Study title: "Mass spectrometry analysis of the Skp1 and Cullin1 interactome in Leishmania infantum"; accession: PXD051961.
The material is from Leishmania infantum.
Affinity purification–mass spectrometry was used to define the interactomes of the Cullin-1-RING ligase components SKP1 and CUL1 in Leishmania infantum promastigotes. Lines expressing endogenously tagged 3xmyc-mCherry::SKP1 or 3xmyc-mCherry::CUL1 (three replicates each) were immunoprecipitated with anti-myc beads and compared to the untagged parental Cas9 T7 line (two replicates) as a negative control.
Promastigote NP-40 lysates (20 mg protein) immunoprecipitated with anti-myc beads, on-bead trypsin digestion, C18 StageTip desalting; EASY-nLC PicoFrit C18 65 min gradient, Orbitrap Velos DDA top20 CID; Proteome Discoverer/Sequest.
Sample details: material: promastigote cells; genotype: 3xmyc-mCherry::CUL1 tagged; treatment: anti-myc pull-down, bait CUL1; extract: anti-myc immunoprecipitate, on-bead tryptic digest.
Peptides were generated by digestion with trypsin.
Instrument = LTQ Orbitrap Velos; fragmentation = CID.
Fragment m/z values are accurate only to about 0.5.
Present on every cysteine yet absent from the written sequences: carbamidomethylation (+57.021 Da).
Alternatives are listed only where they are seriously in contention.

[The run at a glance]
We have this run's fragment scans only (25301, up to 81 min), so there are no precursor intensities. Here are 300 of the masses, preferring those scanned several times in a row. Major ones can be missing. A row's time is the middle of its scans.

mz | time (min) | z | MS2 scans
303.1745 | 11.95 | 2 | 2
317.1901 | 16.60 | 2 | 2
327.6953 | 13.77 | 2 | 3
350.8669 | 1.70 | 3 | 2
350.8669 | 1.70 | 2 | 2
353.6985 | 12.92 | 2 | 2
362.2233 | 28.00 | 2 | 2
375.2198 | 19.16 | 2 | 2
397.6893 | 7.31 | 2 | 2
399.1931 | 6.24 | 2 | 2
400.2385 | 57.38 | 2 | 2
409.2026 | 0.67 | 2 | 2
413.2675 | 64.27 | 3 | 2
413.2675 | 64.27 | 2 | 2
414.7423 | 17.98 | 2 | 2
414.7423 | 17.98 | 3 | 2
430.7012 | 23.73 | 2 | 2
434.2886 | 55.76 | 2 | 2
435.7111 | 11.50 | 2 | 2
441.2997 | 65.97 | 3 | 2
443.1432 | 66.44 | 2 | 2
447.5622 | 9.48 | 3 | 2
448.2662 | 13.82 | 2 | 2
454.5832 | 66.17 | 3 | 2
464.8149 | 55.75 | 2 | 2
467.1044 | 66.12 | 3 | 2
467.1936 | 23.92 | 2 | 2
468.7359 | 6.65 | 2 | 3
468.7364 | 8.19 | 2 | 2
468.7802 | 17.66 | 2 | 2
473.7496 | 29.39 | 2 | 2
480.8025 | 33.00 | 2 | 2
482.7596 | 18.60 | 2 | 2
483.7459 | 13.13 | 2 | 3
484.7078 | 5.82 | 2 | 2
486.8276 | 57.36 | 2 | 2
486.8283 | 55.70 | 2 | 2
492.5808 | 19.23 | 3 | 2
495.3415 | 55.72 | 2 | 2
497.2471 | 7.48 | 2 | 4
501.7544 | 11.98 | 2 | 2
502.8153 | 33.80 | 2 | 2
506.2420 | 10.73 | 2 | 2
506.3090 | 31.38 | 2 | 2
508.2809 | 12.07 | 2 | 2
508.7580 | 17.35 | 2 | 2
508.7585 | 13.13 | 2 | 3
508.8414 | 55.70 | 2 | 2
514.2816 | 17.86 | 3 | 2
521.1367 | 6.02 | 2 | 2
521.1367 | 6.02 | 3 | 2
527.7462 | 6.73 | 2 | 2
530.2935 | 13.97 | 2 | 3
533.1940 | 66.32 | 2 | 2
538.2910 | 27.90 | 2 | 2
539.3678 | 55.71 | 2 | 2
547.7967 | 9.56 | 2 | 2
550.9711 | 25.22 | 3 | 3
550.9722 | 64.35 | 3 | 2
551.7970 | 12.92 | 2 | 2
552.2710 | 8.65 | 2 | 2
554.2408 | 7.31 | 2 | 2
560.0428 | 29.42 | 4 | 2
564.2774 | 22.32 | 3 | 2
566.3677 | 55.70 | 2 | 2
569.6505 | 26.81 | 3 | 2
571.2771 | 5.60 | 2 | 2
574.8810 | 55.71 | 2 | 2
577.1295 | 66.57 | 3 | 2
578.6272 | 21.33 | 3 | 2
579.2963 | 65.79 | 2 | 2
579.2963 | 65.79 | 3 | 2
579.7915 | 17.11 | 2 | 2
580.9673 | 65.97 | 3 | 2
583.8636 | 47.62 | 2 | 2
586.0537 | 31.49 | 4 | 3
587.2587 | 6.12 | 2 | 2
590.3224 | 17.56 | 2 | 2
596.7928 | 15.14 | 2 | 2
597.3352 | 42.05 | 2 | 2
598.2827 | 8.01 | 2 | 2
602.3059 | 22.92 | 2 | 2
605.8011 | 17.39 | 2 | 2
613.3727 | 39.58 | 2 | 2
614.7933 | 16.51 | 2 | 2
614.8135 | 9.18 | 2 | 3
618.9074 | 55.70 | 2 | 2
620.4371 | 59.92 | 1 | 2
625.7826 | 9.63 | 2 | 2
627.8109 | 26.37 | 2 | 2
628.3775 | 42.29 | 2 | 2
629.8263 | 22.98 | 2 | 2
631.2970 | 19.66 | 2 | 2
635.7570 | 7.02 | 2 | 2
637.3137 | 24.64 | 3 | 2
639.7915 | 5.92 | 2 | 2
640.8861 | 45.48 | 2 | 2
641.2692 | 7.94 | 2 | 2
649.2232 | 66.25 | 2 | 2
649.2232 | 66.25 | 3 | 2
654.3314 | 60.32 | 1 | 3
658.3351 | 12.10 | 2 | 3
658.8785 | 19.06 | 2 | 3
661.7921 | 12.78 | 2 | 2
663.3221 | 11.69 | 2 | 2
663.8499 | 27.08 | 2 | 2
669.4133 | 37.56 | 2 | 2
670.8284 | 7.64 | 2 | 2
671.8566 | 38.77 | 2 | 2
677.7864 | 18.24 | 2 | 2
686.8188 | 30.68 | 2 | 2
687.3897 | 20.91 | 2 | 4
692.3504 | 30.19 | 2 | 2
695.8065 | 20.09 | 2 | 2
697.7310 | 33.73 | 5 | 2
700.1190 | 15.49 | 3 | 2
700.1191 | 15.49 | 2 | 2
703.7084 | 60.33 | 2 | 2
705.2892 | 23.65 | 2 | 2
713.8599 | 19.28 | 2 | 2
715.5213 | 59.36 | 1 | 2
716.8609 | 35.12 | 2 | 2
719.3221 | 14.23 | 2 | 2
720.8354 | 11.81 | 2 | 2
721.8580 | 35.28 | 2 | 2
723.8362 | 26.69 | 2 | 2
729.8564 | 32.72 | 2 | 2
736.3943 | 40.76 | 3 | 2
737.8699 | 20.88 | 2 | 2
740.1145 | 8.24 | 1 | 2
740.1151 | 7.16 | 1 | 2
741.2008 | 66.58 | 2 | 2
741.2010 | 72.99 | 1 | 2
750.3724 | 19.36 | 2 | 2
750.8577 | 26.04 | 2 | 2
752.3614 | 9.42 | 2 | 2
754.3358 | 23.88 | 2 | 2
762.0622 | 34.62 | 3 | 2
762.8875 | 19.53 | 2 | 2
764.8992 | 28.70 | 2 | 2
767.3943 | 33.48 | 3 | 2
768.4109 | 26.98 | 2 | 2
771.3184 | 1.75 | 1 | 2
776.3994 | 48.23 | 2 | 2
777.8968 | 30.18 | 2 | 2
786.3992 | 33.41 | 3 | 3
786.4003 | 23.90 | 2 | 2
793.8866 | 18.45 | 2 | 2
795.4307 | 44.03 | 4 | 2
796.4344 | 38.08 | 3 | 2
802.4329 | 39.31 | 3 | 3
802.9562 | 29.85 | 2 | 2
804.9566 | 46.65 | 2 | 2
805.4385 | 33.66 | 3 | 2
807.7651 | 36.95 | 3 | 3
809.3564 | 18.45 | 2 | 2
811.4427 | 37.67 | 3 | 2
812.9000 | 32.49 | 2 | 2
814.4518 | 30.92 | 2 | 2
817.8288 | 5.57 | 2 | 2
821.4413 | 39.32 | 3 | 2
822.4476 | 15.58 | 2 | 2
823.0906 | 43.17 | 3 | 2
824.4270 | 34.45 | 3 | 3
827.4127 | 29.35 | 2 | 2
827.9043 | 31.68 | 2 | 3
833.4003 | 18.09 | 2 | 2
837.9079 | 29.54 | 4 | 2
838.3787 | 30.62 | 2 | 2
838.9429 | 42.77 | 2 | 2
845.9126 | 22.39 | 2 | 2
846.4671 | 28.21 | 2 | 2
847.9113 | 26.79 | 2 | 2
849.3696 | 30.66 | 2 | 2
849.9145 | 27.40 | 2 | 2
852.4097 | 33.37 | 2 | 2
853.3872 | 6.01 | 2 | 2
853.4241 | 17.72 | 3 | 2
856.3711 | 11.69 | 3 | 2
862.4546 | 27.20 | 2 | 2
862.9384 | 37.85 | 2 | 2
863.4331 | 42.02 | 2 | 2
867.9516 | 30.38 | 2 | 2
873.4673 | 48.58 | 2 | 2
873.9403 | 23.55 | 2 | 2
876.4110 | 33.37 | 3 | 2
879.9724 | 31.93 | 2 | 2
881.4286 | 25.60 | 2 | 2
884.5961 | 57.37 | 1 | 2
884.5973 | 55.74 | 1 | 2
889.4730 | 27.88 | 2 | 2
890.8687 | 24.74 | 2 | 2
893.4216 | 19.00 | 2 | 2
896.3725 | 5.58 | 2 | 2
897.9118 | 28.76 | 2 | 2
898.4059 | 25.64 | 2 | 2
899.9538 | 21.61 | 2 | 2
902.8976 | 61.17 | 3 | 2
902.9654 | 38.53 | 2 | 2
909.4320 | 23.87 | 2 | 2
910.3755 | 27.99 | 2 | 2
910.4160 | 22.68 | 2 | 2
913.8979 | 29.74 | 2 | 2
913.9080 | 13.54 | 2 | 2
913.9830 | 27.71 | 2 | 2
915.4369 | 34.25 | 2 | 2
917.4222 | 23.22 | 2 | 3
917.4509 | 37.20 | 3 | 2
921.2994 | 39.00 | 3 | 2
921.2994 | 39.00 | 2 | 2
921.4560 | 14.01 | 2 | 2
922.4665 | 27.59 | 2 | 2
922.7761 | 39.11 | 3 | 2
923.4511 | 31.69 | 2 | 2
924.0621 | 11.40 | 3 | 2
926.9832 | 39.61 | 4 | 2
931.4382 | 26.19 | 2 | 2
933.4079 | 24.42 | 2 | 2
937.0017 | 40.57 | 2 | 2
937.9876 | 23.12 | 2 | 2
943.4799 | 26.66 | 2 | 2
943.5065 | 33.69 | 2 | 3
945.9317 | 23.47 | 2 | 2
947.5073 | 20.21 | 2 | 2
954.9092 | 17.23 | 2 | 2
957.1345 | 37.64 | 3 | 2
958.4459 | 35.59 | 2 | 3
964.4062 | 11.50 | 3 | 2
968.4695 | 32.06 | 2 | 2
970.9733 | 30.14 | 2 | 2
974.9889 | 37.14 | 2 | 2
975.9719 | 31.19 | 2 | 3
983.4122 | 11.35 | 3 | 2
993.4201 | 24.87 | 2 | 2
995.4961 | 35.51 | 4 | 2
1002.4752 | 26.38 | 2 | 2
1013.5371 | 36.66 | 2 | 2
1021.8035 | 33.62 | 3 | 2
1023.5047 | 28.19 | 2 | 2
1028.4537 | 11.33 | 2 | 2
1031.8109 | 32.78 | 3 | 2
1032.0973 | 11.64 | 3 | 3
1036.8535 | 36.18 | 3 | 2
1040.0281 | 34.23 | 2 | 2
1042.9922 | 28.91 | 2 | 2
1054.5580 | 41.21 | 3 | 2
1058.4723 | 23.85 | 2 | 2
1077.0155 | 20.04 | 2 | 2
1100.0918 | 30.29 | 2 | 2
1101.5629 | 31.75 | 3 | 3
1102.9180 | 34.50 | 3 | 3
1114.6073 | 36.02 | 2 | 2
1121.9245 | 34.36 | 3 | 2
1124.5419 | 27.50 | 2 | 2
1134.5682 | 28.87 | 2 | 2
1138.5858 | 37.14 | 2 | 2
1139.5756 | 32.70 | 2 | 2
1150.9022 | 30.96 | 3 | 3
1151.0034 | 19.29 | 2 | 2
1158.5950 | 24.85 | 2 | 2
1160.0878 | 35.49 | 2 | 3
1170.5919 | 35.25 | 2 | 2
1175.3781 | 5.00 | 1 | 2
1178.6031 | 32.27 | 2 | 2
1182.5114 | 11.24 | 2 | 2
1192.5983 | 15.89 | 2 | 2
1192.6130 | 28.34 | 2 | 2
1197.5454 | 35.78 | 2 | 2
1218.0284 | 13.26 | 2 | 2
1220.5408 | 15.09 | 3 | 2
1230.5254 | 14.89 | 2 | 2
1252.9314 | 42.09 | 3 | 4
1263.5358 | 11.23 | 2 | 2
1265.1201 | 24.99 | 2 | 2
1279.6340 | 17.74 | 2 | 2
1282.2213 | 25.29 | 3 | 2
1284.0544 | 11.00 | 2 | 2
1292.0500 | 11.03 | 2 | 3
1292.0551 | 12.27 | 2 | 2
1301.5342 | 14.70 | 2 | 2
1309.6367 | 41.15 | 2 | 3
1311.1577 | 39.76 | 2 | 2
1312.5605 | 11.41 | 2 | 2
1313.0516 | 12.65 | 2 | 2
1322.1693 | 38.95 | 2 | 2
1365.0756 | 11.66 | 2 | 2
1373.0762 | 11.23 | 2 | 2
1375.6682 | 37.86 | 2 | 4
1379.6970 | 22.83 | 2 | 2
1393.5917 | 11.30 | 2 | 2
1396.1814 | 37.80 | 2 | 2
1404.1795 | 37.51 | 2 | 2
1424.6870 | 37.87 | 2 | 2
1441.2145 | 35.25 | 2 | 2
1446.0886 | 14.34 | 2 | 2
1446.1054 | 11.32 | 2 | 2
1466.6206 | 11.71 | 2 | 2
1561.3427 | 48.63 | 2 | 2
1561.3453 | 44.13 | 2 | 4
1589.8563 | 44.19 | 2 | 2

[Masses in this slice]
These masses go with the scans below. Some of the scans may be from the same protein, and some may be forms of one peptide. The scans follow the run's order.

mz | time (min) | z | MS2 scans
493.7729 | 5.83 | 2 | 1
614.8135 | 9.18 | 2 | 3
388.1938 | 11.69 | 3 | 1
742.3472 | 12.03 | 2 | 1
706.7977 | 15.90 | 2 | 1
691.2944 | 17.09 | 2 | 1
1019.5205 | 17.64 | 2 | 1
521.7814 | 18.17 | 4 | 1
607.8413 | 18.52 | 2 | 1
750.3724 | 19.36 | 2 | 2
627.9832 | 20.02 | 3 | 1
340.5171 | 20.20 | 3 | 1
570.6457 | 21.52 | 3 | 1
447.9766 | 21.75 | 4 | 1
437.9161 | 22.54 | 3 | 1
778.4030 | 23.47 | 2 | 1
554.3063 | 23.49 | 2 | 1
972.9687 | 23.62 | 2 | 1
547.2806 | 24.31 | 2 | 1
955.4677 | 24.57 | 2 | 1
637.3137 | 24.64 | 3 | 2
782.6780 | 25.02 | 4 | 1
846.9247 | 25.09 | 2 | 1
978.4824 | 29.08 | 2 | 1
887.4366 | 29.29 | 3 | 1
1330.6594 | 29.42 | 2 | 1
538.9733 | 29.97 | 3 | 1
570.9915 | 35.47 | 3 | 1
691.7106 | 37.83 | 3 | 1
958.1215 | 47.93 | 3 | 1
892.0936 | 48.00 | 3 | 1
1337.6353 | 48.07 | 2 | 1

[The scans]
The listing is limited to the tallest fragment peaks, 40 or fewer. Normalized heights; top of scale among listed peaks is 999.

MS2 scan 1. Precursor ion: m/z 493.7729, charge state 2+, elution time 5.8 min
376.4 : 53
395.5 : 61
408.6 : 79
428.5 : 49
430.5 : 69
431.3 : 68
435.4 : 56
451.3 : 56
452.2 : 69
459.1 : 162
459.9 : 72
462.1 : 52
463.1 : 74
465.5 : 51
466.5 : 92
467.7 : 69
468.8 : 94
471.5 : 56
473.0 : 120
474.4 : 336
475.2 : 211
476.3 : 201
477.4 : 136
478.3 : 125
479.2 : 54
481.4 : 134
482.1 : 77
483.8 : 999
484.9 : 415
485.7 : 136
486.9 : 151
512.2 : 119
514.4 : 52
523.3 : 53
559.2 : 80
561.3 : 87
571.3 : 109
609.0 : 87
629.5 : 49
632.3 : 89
Top candidate: VALAASGNQR, 90%
Peak assignments: y4 = 474.4; y6 = 632.3; y5 = 561.3

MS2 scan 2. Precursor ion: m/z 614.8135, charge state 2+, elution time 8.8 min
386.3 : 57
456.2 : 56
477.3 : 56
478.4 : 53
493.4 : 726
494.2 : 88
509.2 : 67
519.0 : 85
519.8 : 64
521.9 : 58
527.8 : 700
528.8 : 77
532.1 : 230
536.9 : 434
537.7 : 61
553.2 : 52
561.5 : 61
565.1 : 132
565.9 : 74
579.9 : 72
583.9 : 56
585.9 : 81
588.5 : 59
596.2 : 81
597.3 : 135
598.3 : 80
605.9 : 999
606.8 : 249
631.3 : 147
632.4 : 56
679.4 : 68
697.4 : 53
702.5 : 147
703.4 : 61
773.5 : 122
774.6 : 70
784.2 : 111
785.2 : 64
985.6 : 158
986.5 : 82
Top candidate: VGSPDAAVEQQK, 99%
Peak assignments: precursor-H2O²⁺ = 605.9; y9²⁺ = 493.4; y10-H2O²⁺ = 527.8; y10²⁺ = 536.9; y4 = 532.1; y9 = 985.6; y5 = 631.3; y6 = 702.5; y7 = 773.5; y9+i = 986.5; y7+i = 774.6; b8-H2O = 679.4; b6-H2O = 509.2; y6+i = 703.4; y3-NH3 = 386.3; y5+i = 632.4; b5 = 456.2; b8 = 697.4

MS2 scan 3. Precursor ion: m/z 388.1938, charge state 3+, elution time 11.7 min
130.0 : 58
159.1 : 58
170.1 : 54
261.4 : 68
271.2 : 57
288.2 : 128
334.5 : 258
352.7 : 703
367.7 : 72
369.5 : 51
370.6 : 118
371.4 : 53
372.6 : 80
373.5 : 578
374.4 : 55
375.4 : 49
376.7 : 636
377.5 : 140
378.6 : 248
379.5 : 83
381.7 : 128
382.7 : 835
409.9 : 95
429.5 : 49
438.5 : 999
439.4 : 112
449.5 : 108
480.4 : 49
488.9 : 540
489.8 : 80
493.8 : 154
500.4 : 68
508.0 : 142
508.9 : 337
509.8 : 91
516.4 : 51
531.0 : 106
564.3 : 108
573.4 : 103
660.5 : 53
Top candidate: WTGYSGHINK, 99%
Peak assignments: y8²⁺ = 438.5; y9²⁺ = 488.9; b9²⁺ = 508.9; b4 = 508.0; b2 = 288.2; y7²⁺ = 409.9; y1-NH3 = 130.0

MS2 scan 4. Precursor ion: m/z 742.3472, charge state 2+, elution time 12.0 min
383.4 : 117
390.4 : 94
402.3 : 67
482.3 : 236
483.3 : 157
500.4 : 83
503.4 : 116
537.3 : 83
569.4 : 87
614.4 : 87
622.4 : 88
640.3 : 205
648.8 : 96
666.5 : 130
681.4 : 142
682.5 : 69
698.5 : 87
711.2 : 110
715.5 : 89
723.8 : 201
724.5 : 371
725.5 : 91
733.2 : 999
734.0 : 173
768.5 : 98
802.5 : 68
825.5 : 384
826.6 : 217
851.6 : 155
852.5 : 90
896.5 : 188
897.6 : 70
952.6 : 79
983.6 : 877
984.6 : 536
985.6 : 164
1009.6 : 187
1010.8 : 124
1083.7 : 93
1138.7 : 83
Top candidate: ADGTEGTGQYTQVR with an M+1 precursor, 99%
Peak assignments: precursor-H2O²⁺ = 733.2; y9 = 1009.6; y7 = 851.6; y5 = 666.5; y9+i = 1010.8; y4 = 503.4; y7+i = 852.5; b7-H2O = 614.4; y10 = 1138.7; y8 = 952.6; y3 = 402.3

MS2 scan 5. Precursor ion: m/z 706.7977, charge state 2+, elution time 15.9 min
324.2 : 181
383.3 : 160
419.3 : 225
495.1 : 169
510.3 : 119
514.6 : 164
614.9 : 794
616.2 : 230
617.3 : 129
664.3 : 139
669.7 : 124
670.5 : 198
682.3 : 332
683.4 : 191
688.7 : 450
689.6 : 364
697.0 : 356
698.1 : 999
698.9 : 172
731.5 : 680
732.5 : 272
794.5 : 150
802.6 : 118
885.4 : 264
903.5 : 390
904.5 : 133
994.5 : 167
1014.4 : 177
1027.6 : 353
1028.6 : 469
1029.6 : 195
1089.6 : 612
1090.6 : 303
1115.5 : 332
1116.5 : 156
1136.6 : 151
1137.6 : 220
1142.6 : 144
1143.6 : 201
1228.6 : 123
Top candidate: YCGEGDPNTPFR, 90%
Peak assignments: precursor-H2O²⁺ = 698.1; y6 = 731.5; y10 = 1089.6; y8 = 903.5; b6 = 682.3; y10+i = 1090.6; y6+i = 732.5; y3 = 419.3; b6+i = 683.4; b2 = 324.2; b9 = 994.5; b6-H2O = 664.3; y8+i = 904.5; b4 = 510.3

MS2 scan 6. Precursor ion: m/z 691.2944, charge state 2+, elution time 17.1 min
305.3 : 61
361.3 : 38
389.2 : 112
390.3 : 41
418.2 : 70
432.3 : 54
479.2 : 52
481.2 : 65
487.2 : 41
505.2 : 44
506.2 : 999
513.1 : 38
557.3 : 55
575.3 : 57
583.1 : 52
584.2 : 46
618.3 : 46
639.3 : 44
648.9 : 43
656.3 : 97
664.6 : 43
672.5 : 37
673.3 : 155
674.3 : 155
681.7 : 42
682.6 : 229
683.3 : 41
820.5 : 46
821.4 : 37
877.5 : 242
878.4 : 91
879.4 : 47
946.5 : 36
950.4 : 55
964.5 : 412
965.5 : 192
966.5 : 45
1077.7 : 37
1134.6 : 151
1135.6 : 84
Top candidate: SCGLSGSDDAAWR, 99%
Peak assignments: y9 = 964.5; y8 = 877.5; precursor-H2O²⁺ = 682.6; y9+i = 965.5; y11 = 1134.6; y8+i = 878.4; y11+i = 1135.6; b4 = 418.2; b3 = 305.3; b10 = 950.4; y3 = 432.3; y5 = 618.3; y7 = 820.5; b5 = 505.2; b5-H2O = 487.2; y2 = 361.3; y9-H2O = 946.5

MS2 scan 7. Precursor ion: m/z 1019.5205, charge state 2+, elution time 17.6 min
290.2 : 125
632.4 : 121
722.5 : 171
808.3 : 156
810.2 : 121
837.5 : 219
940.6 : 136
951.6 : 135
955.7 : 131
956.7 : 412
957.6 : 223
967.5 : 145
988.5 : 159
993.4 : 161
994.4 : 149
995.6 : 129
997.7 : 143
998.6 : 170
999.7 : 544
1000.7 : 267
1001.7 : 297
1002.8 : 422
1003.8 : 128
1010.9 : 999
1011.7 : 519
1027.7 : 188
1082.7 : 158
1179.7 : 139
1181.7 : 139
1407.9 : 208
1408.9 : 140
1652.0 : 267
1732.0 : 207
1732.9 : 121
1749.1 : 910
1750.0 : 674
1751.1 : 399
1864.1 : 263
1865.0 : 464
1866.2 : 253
Top candidate: RTEASQALVAPPANAVGDDR, 90%
Peak assignments: precursor-H2O²⁺ = 1010.9; b18 = 1749.1; b18+i = 1750.0; a10 = 999.7; y19-NH3 = 1865.0; b9 = 956.7; y17 = 1652.0; b19 = 1864.1; y19-NH3+i = 1866.2; b9+i = 957.6; b18-NH3 = 1732.0; b10 = 1027.7; y11 = 1082.7; y12 = 1181.7; y2 = 290.2; b18-NH3+i = 1732.9; y6 = 632.4

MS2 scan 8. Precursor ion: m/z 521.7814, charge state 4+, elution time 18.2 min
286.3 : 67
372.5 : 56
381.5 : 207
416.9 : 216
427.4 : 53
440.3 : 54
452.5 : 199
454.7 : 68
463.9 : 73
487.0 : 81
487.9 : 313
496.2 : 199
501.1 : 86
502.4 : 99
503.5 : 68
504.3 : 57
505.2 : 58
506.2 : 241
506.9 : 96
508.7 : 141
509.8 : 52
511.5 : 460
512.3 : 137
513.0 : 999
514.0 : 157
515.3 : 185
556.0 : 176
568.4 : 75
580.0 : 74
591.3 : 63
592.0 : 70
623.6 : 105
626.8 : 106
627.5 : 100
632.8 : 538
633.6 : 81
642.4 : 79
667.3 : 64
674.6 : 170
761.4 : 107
Top candidate: RNPLSPSSSLAAAAPHSPPAR, 90%
Peak assignments: b10-H2O²⁺ = 511.5; y10²⁺ = 487.9; y8²⁺ = 416.9; y9²⁺ = 452.5; b11²⁺ = 556.0; y7 = 761.4; b13²⁺ = 626.8; y13²⁺ = 623.6; b5 = 568.4; y12²⁺ = 580.0; b9²⁺ = 463.9; b12²⁺ = 591.3; y4 = 440.3

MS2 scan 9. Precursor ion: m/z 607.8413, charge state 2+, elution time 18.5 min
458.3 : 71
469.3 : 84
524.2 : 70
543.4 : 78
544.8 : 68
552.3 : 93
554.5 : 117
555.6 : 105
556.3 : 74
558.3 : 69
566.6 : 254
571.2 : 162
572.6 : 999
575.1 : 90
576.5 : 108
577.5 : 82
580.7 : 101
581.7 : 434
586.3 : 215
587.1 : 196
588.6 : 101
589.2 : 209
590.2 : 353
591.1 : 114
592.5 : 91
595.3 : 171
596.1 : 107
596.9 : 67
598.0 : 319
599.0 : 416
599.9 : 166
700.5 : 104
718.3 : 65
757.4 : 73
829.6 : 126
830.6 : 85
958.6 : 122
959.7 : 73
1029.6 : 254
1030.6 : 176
Top candidate: GKAEEELAVLR, 99%
Peak assignments: precursor-H2O²⁺ = 599.0; y9 = 1029.6; y9+i = 1030.6; y7 = 829.6; y8 = 958.6; y5-NH3 = 554.5; y6 = 700.5; y7+i = 830.6; b7 = 757.4; y8+i = 959.7; y4 = 458.3

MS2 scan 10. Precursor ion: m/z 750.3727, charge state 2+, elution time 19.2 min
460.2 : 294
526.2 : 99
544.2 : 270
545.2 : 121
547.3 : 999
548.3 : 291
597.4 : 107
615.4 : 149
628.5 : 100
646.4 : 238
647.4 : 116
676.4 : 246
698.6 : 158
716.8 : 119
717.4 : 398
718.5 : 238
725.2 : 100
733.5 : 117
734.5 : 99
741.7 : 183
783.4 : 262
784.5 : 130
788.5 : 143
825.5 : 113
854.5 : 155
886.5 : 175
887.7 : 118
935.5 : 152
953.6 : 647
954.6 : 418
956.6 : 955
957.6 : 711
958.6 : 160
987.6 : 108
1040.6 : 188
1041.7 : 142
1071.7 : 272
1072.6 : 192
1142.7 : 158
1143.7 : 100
Top candidate: EDIADPAAAVSPTSR, 99%
Peak assignments: y5 = 547.3; y10 = 956.6; y10+i = 957.6; b10 = 953.6; b10+i = 954.6; y7 = 717.4; y4 = 460.2; y5+i = 548.3; y11 = 1071.7; b5 = 544.2; b8 = 783.4; y7+i = 718.5; y6 = 646.4; y11+i = 1072.6; b11 = 1040.6; precursor-H2O²⁺ = 741.7; y12 = 1142.7; b9 = 854.5; b10-H2O = 935.5; y8 = 788.5; b11+i = 1041.7; b8+i = 784.5; b5+i = 545.2; y6+i = 647.4; y12+i = 1143.7; y13²⁺ = 628.5; b5-H2O = 526.2

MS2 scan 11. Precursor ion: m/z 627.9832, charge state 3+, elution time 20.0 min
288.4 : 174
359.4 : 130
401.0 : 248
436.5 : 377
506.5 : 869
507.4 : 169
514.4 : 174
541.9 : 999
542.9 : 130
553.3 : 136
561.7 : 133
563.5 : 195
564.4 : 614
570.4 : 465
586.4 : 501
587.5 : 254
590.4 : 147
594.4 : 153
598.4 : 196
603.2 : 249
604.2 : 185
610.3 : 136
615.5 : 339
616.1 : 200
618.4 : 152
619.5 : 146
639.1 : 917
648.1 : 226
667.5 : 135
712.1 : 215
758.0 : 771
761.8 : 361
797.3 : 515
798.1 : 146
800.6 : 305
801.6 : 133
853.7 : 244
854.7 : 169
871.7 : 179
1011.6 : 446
Top candidate: TEASQALVAPPANAVGDDR, 60%
Peak assignments: y11²⁺ = 541.9; y10²⁺ = 506.5; b17²⁺ = 797.3; b6-H2O = 570.4; y10 = 1011.6; b9²⁺ = 436.5; b8 = 800.6; y13²⁺ = 648.1; b9 = 871.7; b8+i = 801.6

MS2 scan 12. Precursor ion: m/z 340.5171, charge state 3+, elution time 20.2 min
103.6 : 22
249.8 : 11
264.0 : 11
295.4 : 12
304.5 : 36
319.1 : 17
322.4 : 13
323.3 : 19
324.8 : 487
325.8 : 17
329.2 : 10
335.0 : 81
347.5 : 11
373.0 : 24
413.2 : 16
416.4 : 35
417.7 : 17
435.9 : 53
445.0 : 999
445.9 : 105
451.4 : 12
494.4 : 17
Top candidate: MGSHLFSLK, 99%
Peak assignments: y8²⁺ = 445.0; precursor-H2O³⁺ = 335.0; y8-H2O²⁺ = 435.9; y5²⁺ = 304.5; y7²⁺ = 416.4; y6²⁺ = 373.0

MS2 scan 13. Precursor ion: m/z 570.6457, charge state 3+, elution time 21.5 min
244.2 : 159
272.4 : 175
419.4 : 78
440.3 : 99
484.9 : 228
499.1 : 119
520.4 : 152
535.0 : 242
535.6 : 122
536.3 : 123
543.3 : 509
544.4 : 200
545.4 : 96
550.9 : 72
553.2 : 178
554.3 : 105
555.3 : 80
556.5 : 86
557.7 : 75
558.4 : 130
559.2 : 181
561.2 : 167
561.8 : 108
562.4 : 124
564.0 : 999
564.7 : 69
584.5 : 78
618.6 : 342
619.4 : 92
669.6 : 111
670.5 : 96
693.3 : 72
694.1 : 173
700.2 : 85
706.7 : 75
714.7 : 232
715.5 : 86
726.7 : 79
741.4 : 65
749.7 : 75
Top candidate: VLLGATNPADSQPGTIR, 90%
Peak assignments: y5 = 543.3; y5+i = 544.4; y5²⁺ = 272.4; b11²⁺ = 520.4; b7 = 669.6; b9²⁺ = 419.4; b12²⁺ = 584.5; y15²⁺ = 749.7; y14²⁺ = 693.3; y7-NH3 = 741.4

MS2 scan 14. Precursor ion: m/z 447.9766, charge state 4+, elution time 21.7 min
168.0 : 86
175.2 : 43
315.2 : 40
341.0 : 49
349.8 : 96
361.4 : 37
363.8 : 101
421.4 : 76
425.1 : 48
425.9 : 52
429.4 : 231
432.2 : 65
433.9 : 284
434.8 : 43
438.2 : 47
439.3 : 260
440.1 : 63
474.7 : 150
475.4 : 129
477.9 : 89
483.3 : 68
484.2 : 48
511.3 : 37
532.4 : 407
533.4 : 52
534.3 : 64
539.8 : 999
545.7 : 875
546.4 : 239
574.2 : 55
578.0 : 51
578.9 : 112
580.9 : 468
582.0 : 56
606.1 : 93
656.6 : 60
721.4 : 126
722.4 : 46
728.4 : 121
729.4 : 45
Top candidate: GPWHTFDVKPGQYTR, 99%
Peak assignments: y13³⁺ = 545.7; y9²⁺ = 532.4; y3 = 439.3; y8²⁺ = 474.7; y6 = 721.4; b5 = 578.9; b6²⁺ = 363.8; y5-H2O or y10²⁺ = 606.1; y3+i = 440.1; b3 = 341.0; y7²⁺ = 425.1; y6+i = 722.4; y1 = 175.2

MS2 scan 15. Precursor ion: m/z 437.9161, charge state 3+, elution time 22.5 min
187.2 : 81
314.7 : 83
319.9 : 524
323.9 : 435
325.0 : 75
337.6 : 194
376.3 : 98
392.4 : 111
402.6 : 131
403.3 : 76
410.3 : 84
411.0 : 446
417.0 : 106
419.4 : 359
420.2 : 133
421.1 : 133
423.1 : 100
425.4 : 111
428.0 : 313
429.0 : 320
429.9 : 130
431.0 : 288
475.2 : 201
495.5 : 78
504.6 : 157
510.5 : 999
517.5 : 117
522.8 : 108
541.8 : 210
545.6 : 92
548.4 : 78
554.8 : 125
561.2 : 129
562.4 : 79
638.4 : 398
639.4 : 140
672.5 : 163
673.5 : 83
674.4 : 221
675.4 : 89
Top candidate: KFLDGIYVQTK, 98%
Peak assignments: y5²⁺ = 319.9; y5 = 638.4; b7²⁺ = 419.4; b6 = 674.4; y4 = 475.2; b6²⁺ = 337.6; y5+i = 639.4; b5 = 561.2; y3 or y6²⁺ = 376.3; b6+i = 675.4

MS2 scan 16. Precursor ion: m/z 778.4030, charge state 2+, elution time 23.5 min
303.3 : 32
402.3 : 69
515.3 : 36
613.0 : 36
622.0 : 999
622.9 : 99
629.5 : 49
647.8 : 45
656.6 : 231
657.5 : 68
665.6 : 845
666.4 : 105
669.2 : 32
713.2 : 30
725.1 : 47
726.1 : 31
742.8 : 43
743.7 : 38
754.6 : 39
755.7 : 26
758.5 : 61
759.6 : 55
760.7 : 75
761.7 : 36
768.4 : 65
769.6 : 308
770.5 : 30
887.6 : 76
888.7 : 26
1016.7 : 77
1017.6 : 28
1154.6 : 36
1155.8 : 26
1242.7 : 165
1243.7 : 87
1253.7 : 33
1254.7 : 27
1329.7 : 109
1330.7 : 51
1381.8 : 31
Top candidate: LLSPEEEENLVQR, 99%
Peak assignments: y10²⁺ = 622.0; y11²⁺ = 665.6; precursor-H2O²⁺ = 769.6; y11-H2O²⁺ = 656.6; y10 = 1242.7; y11 = 1329.7; y10+i = 1243.7; y8 = 1016.7; y7 = 887.6; y3 = 402.3; y6 = 758.5; y11+i = 1330.7; y5 = 629.5; y4 = 515.3; b10 = 1154.6; b11 = 1253.7; y2 = 303.3; b12 = 1381.8; y8+i = 1017.6; b11+i = 1254.7; y7+i = 888.7; b10+i = 1155.8

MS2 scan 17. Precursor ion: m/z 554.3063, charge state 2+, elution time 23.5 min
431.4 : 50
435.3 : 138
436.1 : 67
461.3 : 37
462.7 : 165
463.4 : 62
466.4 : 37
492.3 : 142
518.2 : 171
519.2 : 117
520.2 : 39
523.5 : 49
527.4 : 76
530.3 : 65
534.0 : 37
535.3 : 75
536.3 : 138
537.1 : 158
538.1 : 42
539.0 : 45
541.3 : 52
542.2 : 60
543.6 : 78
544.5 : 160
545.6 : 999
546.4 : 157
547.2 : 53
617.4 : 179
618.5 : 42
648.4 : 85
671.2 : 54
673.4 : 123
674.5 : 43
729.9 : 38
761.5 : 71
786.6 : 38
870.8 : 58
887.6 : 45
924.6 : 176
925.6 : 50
Top candidate: YGTLLEIGNK, 90%
Peak assignments: precursor-H2O²⁺ = 545.6; b4 = 435.3; y6 = 673.4; b5-H2O = 530.3; y5-H2O = 542.2; y4 = 431.4; y8 = 887.6; y6+i = 674.5; y7 = 786.6

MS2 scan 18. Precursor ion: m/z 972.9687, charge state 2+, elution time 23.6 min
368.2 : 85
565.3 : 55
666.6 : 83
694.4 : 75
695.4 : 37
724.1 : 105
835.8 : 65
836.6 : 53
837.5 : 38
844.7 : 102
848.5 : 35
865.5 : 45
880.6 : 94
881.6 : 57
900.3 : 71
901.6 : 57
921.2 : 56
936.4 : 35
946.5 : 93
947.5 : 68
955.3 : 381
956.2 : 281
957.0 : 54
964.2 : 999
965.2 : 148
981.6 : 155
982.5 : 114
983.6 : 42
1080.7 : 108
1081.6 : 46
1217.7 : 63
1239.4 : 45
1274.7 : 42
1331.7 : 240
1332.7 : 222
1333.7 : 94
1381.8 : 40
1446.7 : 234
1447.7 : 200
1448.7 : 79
Top candidate: EQQLN[Deamidated]GGHVTWEQVYR, 95%
Peak assignments: precursor-H2O²⁺ = 964.2; y11 = 1331.7; y12 = 1446.7; y11+i = 1332.7; y12+i = 1447.7; y7 = 981.6; y7+i = 982.5; y8 = 1080.7; y12²⁺ = 724.1; y14²⁺ = 844.7; y6 = 880.6; b9-H2O = 946.5; b3-H2O = 368.2; y11²⁺ = 666.6; y5 = 694.4; y9 = 1217.7; y6+i = 881.6; y4 = 565.3; y8+i = 1081.6; b8 = 865.5; y10 = 1274.7; y5+i = 695.4; b8-NH3 = 848.5

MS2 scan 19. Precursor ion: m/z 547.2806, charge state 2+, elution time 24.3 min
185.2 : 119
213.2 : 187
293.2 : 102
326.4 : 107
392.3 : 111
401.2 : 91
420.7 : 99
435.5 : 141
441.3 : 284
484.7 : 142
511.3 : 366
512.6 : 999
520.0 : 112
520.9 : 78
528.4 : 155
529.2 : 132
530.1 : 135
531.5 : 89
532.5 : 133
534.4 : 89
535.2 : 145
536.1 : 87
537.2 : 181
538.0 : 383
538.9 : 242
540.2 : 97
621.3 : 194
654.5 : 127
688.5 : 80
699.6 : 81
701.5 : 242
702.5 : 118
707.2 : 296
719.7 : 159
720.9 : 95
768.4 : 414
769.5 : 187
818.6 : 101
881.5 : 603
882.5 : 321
Top candidate: VLLFDDDTR, 98%
Peak assignments: y7 = 881.5; y6 = 768.4; precursor-H2O²⁺ = 538.0; y7+i = 882.5; y7²⁺ = 441.3; y5 = 621.3; b2 = 213.2; y6+i = 769.5; a2 = 185.2; b3 = 326.4; b7 = 818.6

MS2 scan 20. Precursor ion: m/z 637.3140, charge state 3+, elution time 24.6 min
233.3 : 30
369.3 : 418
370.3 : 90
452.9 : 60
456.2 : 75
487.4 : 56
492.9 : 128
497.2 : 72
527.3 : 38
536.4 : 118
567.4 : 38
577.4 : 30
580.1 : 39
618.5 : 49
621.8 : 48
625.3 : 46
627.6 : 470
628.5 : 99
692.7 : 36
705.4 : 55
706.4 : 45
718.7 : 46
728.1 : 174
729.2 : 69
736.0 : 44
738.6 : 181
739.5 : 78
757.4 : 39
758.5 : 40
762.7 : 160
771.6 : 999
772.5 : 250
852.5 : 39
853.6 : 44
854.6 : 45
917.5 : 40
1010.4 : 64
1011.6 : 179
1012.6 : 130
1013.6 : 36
Top candidate: HIALAPFTAACDDASPPR, 90%
Peak assignments: b15²⁺ = 771.6; y3 = 369.3; y14²⁺ = 738.6; b14²⁺ = 728.1; b15-H2O²⁺ = 762.7; y3+i = 370.3; y4 = 456.2; b10²⁺ = 497.2; y6-NH3 = 625.3; y8 = 917.5; y7 = 757.4; y5 = 527.3; b11²⁺ = 577.4; b2-H2O = 233.3

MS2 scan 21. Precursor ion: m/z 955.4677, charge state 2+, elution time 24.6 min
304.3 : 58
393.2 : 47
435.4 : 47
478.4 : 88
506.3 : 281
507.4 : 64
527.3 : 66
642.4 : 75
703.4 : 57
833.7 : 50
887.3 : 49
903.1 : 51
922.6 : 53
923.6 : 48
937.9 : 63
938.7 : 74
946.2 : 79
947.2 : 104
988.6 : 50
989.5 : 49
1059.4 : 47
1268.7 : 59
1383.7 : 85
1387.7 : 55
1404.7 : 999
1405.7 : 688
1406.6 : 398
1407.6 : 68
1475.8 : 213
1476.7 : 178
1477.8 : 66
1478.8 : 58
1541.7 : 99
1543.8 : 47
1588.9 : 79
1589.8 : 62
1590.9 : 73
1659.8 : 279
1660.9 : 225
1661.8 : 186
Top candidate: HIALAPFTAACDDASPPR, 99%
Peak assignments: y13 = 1404.7; y13+i = 1405.7; b5 = 506.3; y16 = 1659.8; y16+i = 1660.9; y14 = 1475.8; y14+i = 1476.7; b15 = 1541.7; a5 = 478.4; b13 = 1383.7; y15 = 1588.9; y6 = 642.4; y5 = 527.3; b5+i = 507.4; y15+i = 1589.8; b12 = 1268.7; b3-H2O = 304.3; y13-NH3 = 1387.7; b9 = 922.6; y9 = 988.6; y17²⁺ = 887.3; b4 = 435.4; y10 = 1059.4

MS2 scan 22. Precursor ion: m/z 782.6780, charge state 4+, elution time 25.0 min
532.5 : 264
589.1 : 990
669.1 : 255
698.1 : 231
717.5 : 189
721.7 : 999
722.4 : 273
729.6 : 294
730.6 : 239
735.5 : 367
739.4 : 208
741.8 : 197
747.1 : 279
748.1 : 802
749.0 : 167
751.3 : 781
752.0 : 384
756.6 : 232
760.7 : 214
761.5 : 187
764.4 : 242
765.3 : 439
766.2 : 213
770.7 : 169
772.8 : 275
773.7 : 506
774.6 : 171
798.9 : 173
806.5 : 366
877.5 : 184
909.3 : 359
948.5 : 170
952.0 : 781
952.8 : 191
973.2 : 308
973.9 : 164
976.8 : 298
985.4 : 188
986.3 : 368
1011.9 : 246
Top candidate: VRPAVTPTQLIPPRPTPTVSAAAADDTQTR, 90%
Peak assignments: b7 = 721.7; b11²⁺ = 589.1; b22³⁺ = 751.3; b28³⁺ = 952.0; y6 = 735.5; y7 = 806.5; b27³⁺ = 909.3; y19²⁺ = 976.8; b10²⁺ = 532.5; b19²⁺ = 1011.9; b14²⁺ = 764.4; y6-H2O = 717.5; y8 = 877.5; y9 = 948.5

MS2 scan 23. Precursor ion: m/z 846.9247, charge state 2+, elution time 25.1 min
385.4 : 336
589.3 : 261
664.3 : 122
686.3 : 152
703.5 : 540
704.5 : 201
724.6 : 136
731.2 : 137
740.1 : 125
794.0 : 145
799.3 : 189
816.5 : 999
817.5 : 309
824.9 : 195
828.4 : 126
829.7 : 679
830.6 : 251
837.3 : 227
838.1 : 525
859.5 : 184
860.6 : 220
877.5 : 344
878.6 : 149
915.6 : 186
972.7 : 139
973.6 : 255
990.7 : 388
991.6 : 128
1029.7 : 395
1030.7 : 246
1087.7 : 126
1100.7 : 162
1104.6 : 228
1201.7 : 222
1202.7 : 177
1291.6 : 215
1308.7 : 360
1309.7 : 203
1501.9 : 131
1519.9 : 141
Top candidate: NTFETANVINGM[Oxidation]PLR, 99%
Peak assignments: y7 = 816.5; y6 = 703.5; precursor-H2O²⁺ = 838.1; y9 = 1029.7; b9 = 990.7; b12 = 1308.7; b8 = 877.5; y3 = 385.4; y7+i = 817.5; y5 = 589.3; b9-NH3 = 973.6; y9+i = 1030.7; b10 = 1104.6; y11 = 1201.7; b8-NH3 = 860.6; b12-NH3 = 1291.6; b12+i = 1309.7; y6+i = 704.5; y8 = 915.6; b8-H2O = 859.5; y11+i = 1202.7; y10 = 1100.7; y6-NH3 = 686.3; b8+i = 878.6; b9-H2O = 972.7; b14-NH3 = 1501.9; b9+i = 991.6; b10-NH3 = 1087.7; b6 = 664.3

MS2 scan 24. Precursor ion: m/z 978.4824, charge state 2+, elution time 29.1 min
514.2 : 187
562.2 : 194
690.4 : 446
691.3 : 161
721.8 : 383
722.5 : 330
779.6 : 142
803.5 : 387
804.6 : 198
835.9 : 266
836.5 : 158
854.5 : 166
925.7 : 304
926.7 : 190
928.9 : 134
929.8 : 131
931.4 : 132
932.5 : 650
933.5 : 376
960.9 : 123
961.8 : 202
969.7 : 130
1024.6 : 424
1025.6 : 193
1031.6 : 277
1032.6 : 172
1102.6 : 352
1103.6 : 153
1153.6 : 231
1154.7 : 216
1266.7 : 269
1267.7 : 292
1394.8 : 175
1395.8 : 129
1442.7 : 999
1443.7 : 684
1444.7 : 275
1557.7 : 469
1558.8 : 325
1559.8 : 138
Top candidate: VWLDPNEAVEIQNAN[Deamidated]SR, 45% / VWLDPNEAVEIQN[Deamidated]ANSR, 45%
Peak assignments, taking the likeliest candidate: y13 = 1442.7; y13+i = 1443.7; y8 = 932.5; y14 = 1557.7; y6 = 690.4; b9 = 1024.6; y7 = 803.5; y13²⁺ = 721.8; y8+i = 933.5; y10 = 1102.6; y14+i = 1558.8; b8 = 925.7; y9 = 1031.6; b11 = 1266.7; y15²⁺ = 835.9; b10 = 1153.6; y7+i = 804.6; y5 = 562.2; b9+i = 1025.6; b8+i = 926.7; b4 = 514.2; b12 = 1394.8; y9+i = 1032.6; b7 = 854.5; y6+i = 691.3; y10+i = 1103.6; y14²⁺ = 779.6; precursor-H2O²⁺ = 969.7; b12+i = 1395.8

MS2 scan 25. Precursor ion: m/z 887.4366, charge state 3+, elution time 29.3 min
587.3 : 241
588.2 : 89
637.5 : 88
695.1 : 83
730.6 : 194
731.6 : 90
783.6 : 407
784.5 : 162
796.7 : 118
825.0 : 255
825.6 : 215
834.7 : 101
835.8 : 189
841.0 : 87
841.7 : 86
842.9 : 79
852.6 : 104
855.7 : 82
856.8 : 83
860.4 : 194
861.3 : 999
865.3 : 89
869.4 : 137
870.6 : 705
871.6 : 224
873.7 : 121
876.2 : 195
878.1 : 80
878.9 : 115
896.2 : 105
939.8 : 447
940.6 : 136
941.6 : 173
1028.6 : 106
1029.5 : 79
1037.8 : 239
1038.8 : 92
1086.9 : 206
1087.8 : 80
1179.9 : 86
Top candidate: FPASSFPVSATAAATAGGGAASPVPDAER, 90%
Peak assignments: y8 = 870.6; b22²⁺ = 939.8; y7 = 783.6; b19²⁺ = 825.0; y5 = 587.3; b24²⁺ = 1037.8; y8+i = 871.6; b20²⁺ = 860.4; b16-H2O²⁺ = 730.6; y19²⁺ = 835.8; y9 = 941.6; y7+i = 784.5; b18²⁺ = 796.7; b24-H2O²⁺ = 1028.6; b21²⁺ = 896.2; y5+i = 588.2; b6 = 637.5; b15-H2O²⁺ = 695.1

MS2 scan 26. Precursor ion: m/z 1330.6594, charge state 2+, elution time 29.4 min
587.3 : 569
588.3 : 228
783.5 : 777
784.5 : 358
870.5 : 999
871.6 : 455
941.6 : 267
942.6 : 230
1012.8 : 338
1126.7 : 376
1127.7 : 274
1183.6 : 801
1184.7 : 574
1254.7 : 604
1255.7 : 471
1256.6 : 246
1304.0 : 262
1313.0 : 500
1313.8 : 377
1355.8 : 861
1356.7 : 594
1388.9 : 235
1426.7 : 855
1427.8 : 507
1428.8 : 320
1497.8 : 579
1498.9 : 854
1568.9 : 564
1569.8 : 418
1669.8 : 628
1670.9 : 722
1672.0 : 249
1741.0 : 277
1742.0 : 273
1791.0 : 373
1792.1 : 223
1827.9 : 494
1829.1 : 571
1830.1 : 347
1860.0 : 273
The same neutral mass as scan 25, at another charge and at about the same time. Recurring here: scan 25's y5, y7, y8 and y9.
Top candidate: FPASSFPVSATAAATAGGGAASPVPDAER, 99%
Peak assignments: y8 = 870.5; y15 = 1355.8; y16 = 1426.7; y13 = 1183.6; y7 = 783.5; y19+i = 1670.9; y19 = 1669.8; y14 = 1254.7; y15+i = 1356.7; y17 = 1497.8; y13+i = 1184.7; y21+i = 1829.1; y5 = 587.3; y18 = 1568.9; y16+i = 1427.8; y21 = 1827.9; y14+i = 1255.7; y8+i = 871.6; y18+i = 1569.8; y12 = 1126.7; b21 = 1791.0; y7+i = 784.5; y23²⁺ or y10 = 1012.8; y20 = 1741.0; y12+i = 1127.7; y20+i = 1742.0; b22-H2O = 1860.0; y9 = 941.6; y5+i = 588.3; b21+i = 1792.1

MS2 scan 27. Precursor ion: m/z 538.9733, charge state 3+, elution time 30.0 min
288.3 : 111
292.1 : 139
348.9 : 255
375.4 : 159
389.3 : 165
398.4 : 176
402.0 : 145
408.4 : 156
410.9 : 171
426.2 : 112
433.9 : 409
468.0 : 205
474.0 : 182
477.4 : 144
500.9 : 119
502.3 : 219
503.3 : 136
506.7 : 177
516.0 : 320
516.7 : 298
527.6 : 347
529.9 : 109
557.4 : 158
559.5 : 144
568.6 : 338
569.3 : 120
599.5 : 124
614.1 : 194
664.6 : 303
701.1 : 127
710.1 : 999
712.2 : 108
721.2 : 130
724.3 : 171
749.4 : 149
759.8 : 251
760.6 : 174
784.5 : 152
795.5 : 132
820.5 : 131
Top candidate: TRLDLPVASCITLR, 99%
Peak assignments: b8²⁺ = 433.9; b12²⁺ = 664.6; b6²⁺ = 348.9; y4 = 502.3; b11²⁺ or y11-H2O²⁺ = 614.1; b7²⁺ = 398.4; y7²⁺ = 410.9; y3 = 389.3; y6²⁺ = 375.4; b10²⁺ = 557.4; y6 = 749.4; b9²⁺ = 477.4; b7 = 795.5; y7 = 820.5; b13²⁺ = 721.2; b5 = 599.5; y2 = 288.3

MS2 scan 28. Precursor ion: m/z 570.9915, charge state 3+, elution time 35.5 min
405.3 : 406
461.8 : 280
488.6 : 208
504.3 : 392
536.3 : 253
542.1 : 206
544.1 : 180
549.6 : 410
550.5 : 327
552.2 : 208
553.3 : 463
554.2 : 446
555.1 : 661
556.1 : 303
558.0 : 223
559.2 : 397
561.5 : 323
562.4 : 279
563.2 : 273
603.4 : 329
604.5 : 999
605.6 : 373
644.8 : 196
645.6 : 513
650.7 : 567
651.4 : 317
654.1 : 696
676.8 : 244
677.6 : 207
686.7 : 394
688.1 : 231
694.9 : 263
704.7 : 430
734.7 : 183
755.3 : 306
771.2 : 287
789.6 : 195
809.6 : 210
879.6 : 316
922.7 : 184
Top candidate: VAAAGATPAVLWVVTER, 90%
Peak assignments: b13²⁺ = 604.5; b14²⁺ = 654.1; b12²⁺ = 555.1; b15²⁺ = 704.7; y3 or b10²⁺ = 405.3; y4 = 504.3; y5 = 603.4; y15²⁺ = 771.2; b11²⁺ = 461.8; b10 = 809.6; b7 = 542.1; y6 = 789.6; b11 = 922.7

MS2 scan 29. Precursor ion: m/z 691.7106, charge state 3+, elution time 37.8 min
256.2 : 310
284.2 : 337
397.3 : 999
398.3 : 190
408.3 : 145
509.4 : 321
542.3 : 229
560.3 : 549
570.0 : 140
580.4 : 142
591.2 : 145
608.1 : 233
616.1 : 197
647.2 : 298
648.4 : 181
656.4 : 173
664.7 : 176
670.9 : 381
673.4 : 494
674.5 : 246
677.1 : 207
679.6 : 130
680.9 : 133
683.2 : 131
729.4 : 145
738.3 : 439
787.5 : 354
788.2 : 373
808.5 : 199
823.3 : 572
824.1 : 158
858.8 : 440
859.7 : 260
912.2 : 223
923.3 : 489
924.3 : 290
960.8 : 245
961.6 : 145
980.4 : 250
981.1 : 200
Top candidate: LDEAAVFLHGLVDIAPQHK, 99%
Peak assignments: y15²⁺ = 823.3; y17²⁺ = 923.3; y16²⁺ = 858.8; y13²⁺ = 738.3; y14²⁺ = 787.5; y2 = 284.2; y4 = 509.4; y18²⁺ = 980.4; y11²⁺ = 608.1; y7 = 808.5; y17³⁺ = 616.1; y12²⁺ = 664.7; y5 = 580.4

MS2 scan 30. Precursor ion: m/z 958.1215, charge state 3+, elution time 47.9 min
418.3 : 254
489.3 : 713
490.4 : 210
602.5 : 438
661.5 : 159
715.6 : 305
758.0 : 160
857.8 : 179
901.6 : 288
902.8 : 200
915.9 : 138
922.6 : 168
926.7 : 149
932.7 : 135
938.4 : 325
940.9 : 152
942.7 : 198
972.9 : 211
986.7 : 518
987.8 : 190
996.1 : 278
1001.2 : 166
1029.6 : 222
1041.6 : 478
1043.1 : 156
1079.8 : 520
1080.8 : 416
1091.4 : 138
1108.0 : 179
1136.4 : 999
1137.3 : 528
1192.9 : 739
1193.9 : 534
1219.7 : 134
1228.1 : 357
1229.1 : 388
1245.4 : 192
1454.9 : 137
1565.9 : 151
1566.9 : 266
Top candidate: EAIACDPYCTSALLDYGAWLLAQDR, 90%
Peak assignments: b20²⁺ = 1136.4; b21²⁺ = 1192.9; y4 = 489.3; b19²⁺ = 1079.8; b18²⁺ = 986.7; y5 = 602.5; b22²⁺ = 1228.1; y6 = 715.6; y7 = 901.6; y3 = 418.3; y9 = 1029.6; y4+i = 490.4; y7+i = 902.8; b16²⁺ = 922.6; b12-H2O²⁺ = 661.5; b14 = 1565.9

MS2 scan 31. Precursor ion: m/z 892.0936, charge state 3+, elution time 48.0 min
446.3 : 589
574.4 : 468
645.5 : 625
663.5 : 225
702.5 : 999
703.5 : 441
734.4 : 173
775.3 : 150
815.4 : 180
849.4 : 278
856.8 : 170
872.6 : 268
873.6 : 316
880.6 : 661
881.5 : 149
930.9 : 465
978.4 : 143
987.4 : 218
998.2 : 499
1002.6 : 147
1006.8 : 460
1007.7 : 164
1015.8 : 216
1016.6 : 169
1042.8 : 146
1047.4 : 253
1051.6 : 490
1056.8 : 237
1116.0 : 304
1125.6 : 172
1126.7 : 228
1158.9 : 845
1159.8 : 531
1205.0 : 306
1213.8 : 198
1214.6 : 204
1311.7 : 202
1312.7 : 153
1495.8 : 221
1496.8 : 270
Top candidate: TFTDVVADEFGELACFGLGAQSPSR, 90%
Peak assignments: y7 = 702.5; b22²⁺ = 1158.9; y6 = 645.5; y4 = 446.3; y5 = 574.4; b17²⁺ = 930.9; y19²⁺ = 1006.8; y7+i = 703.5; b8 = 849.4; y9 = 872.6; b6 = 663.5; b14 = 1495.8; b18²⁺ = 987.4; b19²⁺ = 1015.8; b12 = 1311.7; y23²⁺ = 1213.8; y8 = 815.4; b7 = 734.4; b10 = 1125.6; b12+i = 1312.7; y15²⁺ = 775.3; y10-NH3 = 1002.6; b9 or b18-H2O²⁺ = 978.4

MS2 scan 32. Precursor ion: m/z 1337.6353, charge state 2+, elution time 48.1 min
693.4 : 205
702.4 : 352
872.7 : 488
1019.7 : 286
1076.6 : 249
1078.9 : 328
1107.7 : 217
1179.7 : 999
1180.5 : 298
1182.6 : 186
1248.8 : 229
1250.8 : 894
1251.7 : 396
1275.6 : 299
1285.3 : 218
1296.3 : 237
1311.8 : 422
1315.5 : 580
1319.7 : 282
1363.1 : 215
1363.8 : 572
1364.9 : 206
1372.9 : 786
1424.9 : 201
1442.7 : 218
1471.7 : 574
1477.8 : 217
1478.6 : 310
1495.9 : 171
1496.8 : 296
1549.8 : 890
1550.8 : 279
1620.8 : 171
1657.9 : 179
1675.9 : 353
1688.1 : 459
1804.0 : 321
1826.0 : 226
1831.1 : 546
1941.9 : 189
The same neutral mass as scan 31, in a different charge state and at about the same time. The peaks in common include that scan's b12, b14, y7 and y9.
Top candidate: TFTDVVADEFGELACFGLGAQSPSR, 90%
Peak assignments: y11 = 1179.7; y12 = 1250.8; y15 = 1549.8; y13 = 1363.8; y9 = 872.7; b12 = 1311.8; y12+i = 1251.7; y7 = 702.4; y11+i = 1180.5; y10 = 1019.7; y15+i = 1550.8; y17 = 1826.0; b14-H2O = 1477.8; b10-H2O = 1107.7; y13+i = 1364.9; b13 = 1424.9; b11 = 1182.6; b14 = 1495.9

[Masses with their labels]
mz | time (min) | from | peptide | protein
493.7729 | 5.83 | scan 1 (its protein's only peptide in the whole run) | VALAASGNQR | RNA-binding protein, putative, UPB1 (E9AH94) (rests on one peptide)
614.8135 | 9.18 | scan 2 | VGSPDAAVEQQK | Tetratricopeptide_repeat_-_putative (A0A6L0XCD5)
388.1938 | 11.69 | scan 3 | WTGYSGHINK | cytochrome-b5 reductase (A4HZV5)
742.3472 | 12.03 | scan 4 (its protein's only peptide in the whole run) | ADGTEGTGQYTQVR with an M+1 precursor | Uncharacterized protein (A4HX20) (rests on one peptide)
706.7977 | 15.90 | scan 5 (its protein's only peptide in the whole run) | YCGEGDPNTPFR | Uncharacterized protein (A4HX20) (rests on one peptide)
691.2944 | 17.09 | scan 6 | SCGLSGSDDAAWR | Tetratricopeptide_repeat_-_putative (A0A6L0XCD5)
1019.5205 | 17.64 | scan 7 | RTEASQALVAPPANAVGDDR | Hypothetical_protein_-_conserved (A0A6L0WUC5)
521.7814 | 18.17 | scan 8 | RNPLSPSSSLAAAAPHSPPAR | Hypothetical_protein_-_conserved (A0A6L0WUC5)
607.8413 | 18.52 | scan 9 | GKAEEELAVLR | Tetratricopeptide_repeat_-_putative (A0A6L0XCD5)
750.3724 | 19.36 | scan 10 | EDIADPAAAVSPTSR | Hypothetical_protein_-_conserved (A0A6L0WUC5)
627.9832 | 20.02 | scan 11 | TEASQALVAPPANAVGDDR (uncertain) | Hypothetical_protein_-_conserved (A0A6L0WUC5), if the peptide is right
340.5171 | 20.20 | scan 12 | MGSHLFSLK | cytochrome-b5 reductase (A4HZV5)
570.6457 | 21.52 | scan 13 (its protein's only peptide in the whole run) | VLLGATNPADSQPGTIR | Nucleoside diphosphate kinase (A0A6L0XYD8) (rests on one peptide)
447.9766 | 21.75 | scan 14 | GPWHTFDVKPGQYTR | cytochrome-b5 reductase (A4HZV5)
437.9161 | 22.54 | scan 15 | KFLDGIYVQTK | 60S_ribosomal_protein_L9_-_putative (A0A6L0XN89)
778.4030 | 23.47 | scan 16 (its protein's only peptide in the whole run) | LLSPEEEENLVQR | Hypothetical_protein_-_conserved (A0A6L0XNQ9) (rests on one peptide)
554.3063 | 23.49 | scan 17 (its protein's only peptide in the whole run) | YGTLLEIGNK | Putative lysophospholipase (E9AH91) (rests on one peptide)
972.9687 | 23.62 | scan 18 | EQQLN[Deamidated]GGHVTWEQVYR | Hypothetical_protein_-_conserved (A0A6L0WUC5)
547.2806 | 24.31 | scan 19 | VLLFDDDTR | Hypothetical_protein_-_conserved (A0A6L0WUC5)
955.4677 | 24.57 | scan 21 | HIALAPFTAACDDASPPR | Hypothetical_protein_-_conserved (A0A6L0WUC5)
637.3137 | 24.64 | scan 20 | HIALAPFTAACDDASPPR | Hypothetical_protein_-_conserved (A0A6L0WUC5)
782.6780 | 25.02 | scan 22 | VRPAVTPTQLIPPRPTPTVSAAAADDTQTR | Tetratricopeptide_repeat_-_putative (A0A6L0XCD5)
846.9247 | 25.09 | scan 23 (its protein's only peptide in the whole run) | NTFETANVINGM[Oxidation]PLR | Ribosomal_protein_L22p/L17e_-_putative (A0A6L0XF11) (rests on one peptide)
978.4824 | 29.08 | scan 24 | VWLDPNEAVEIQNAN[Deamidated]SR (site uncertain) | Ribosomal_protein_L19e_-_putative (A0A6L0WM87)
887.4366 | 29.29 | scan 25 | FPASSFPVSATAAATAGGGAASPVPDAER | Hypothetical_protein_-_conserved (A0A6L0WUC5)
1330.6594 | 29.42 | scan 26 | FPASSFPVSATAAATAGGGAASPVPDAER | Hypothetical_protein_-_conserved (A0A6L0WUC5)
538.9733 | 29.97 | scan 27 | TRLDLPVASCITLR | cytochrome-b5 reductase (A4HZV5)
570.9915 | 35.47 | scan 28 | VAAAGATPAVLWVVTER | Tetratricopeptide_repeat_-_putative (A0A6L0XCD5)
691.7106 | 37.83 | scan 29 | LDEAAVFLHGLVDIAPQHK | Tetratricopeptide_repeat_-_putative (A0A6L0XCD5)
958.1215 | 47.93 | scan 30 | EAIACDPYCTSALLDYGAWLLAQDR | Tetratricopeptide_repeat_-_putative (A0A6L0XCD5)
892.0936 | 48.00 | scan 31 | TFTDVVADEFGELACFGLGAQSPSR | Hypothetical_protein_-_conserved (A0A6L0WUC5)
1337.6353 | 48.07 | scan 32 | TFTDVVADEFGELACFGLGAQSPSR | Hypothetical_protein_-_conserved (A0A6L0WUC5)

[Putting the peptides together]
- Scans 2, 6, 9, 22, 28, 29 and 30: 7 peptides of Tetratricopeptide_repeat_-_putative (LINF_210010900, A0A6L0XCD5). These scans cover residues 207-223, 446-475, 499-511, 667-710, 729-740 and 1141-1151 of its 1154 residues.
- Scans 3, 12, 14 and 27: 4 peptides of cytochrome-b5 reductase (LINJ_22_0590, A4HZV5). These scans cover residues 64-77, 114-122, 131-145 and 217-226 of its 289 residues.
- Scans 4 and 5: 2 peptides of Uncharacterized protein (LINJ_16_1280, A4HX20). These scans cover residues 322-333 and 1477-1490 of its 1814 residues.
- Scans 7, 8, 10, 18, 19, 20, 21, 25, 26, 31 and 32: 8 peptides of Hypothetical_protein_-_conserved (LINF_150014400, A0A6L0WUC5). These scans cover residues 175-189, 319-339, 355-363, 411-439, 443-458, 553-572, 580-597 and 913-937 of its 1040 residues. Scan 11 may belong here too.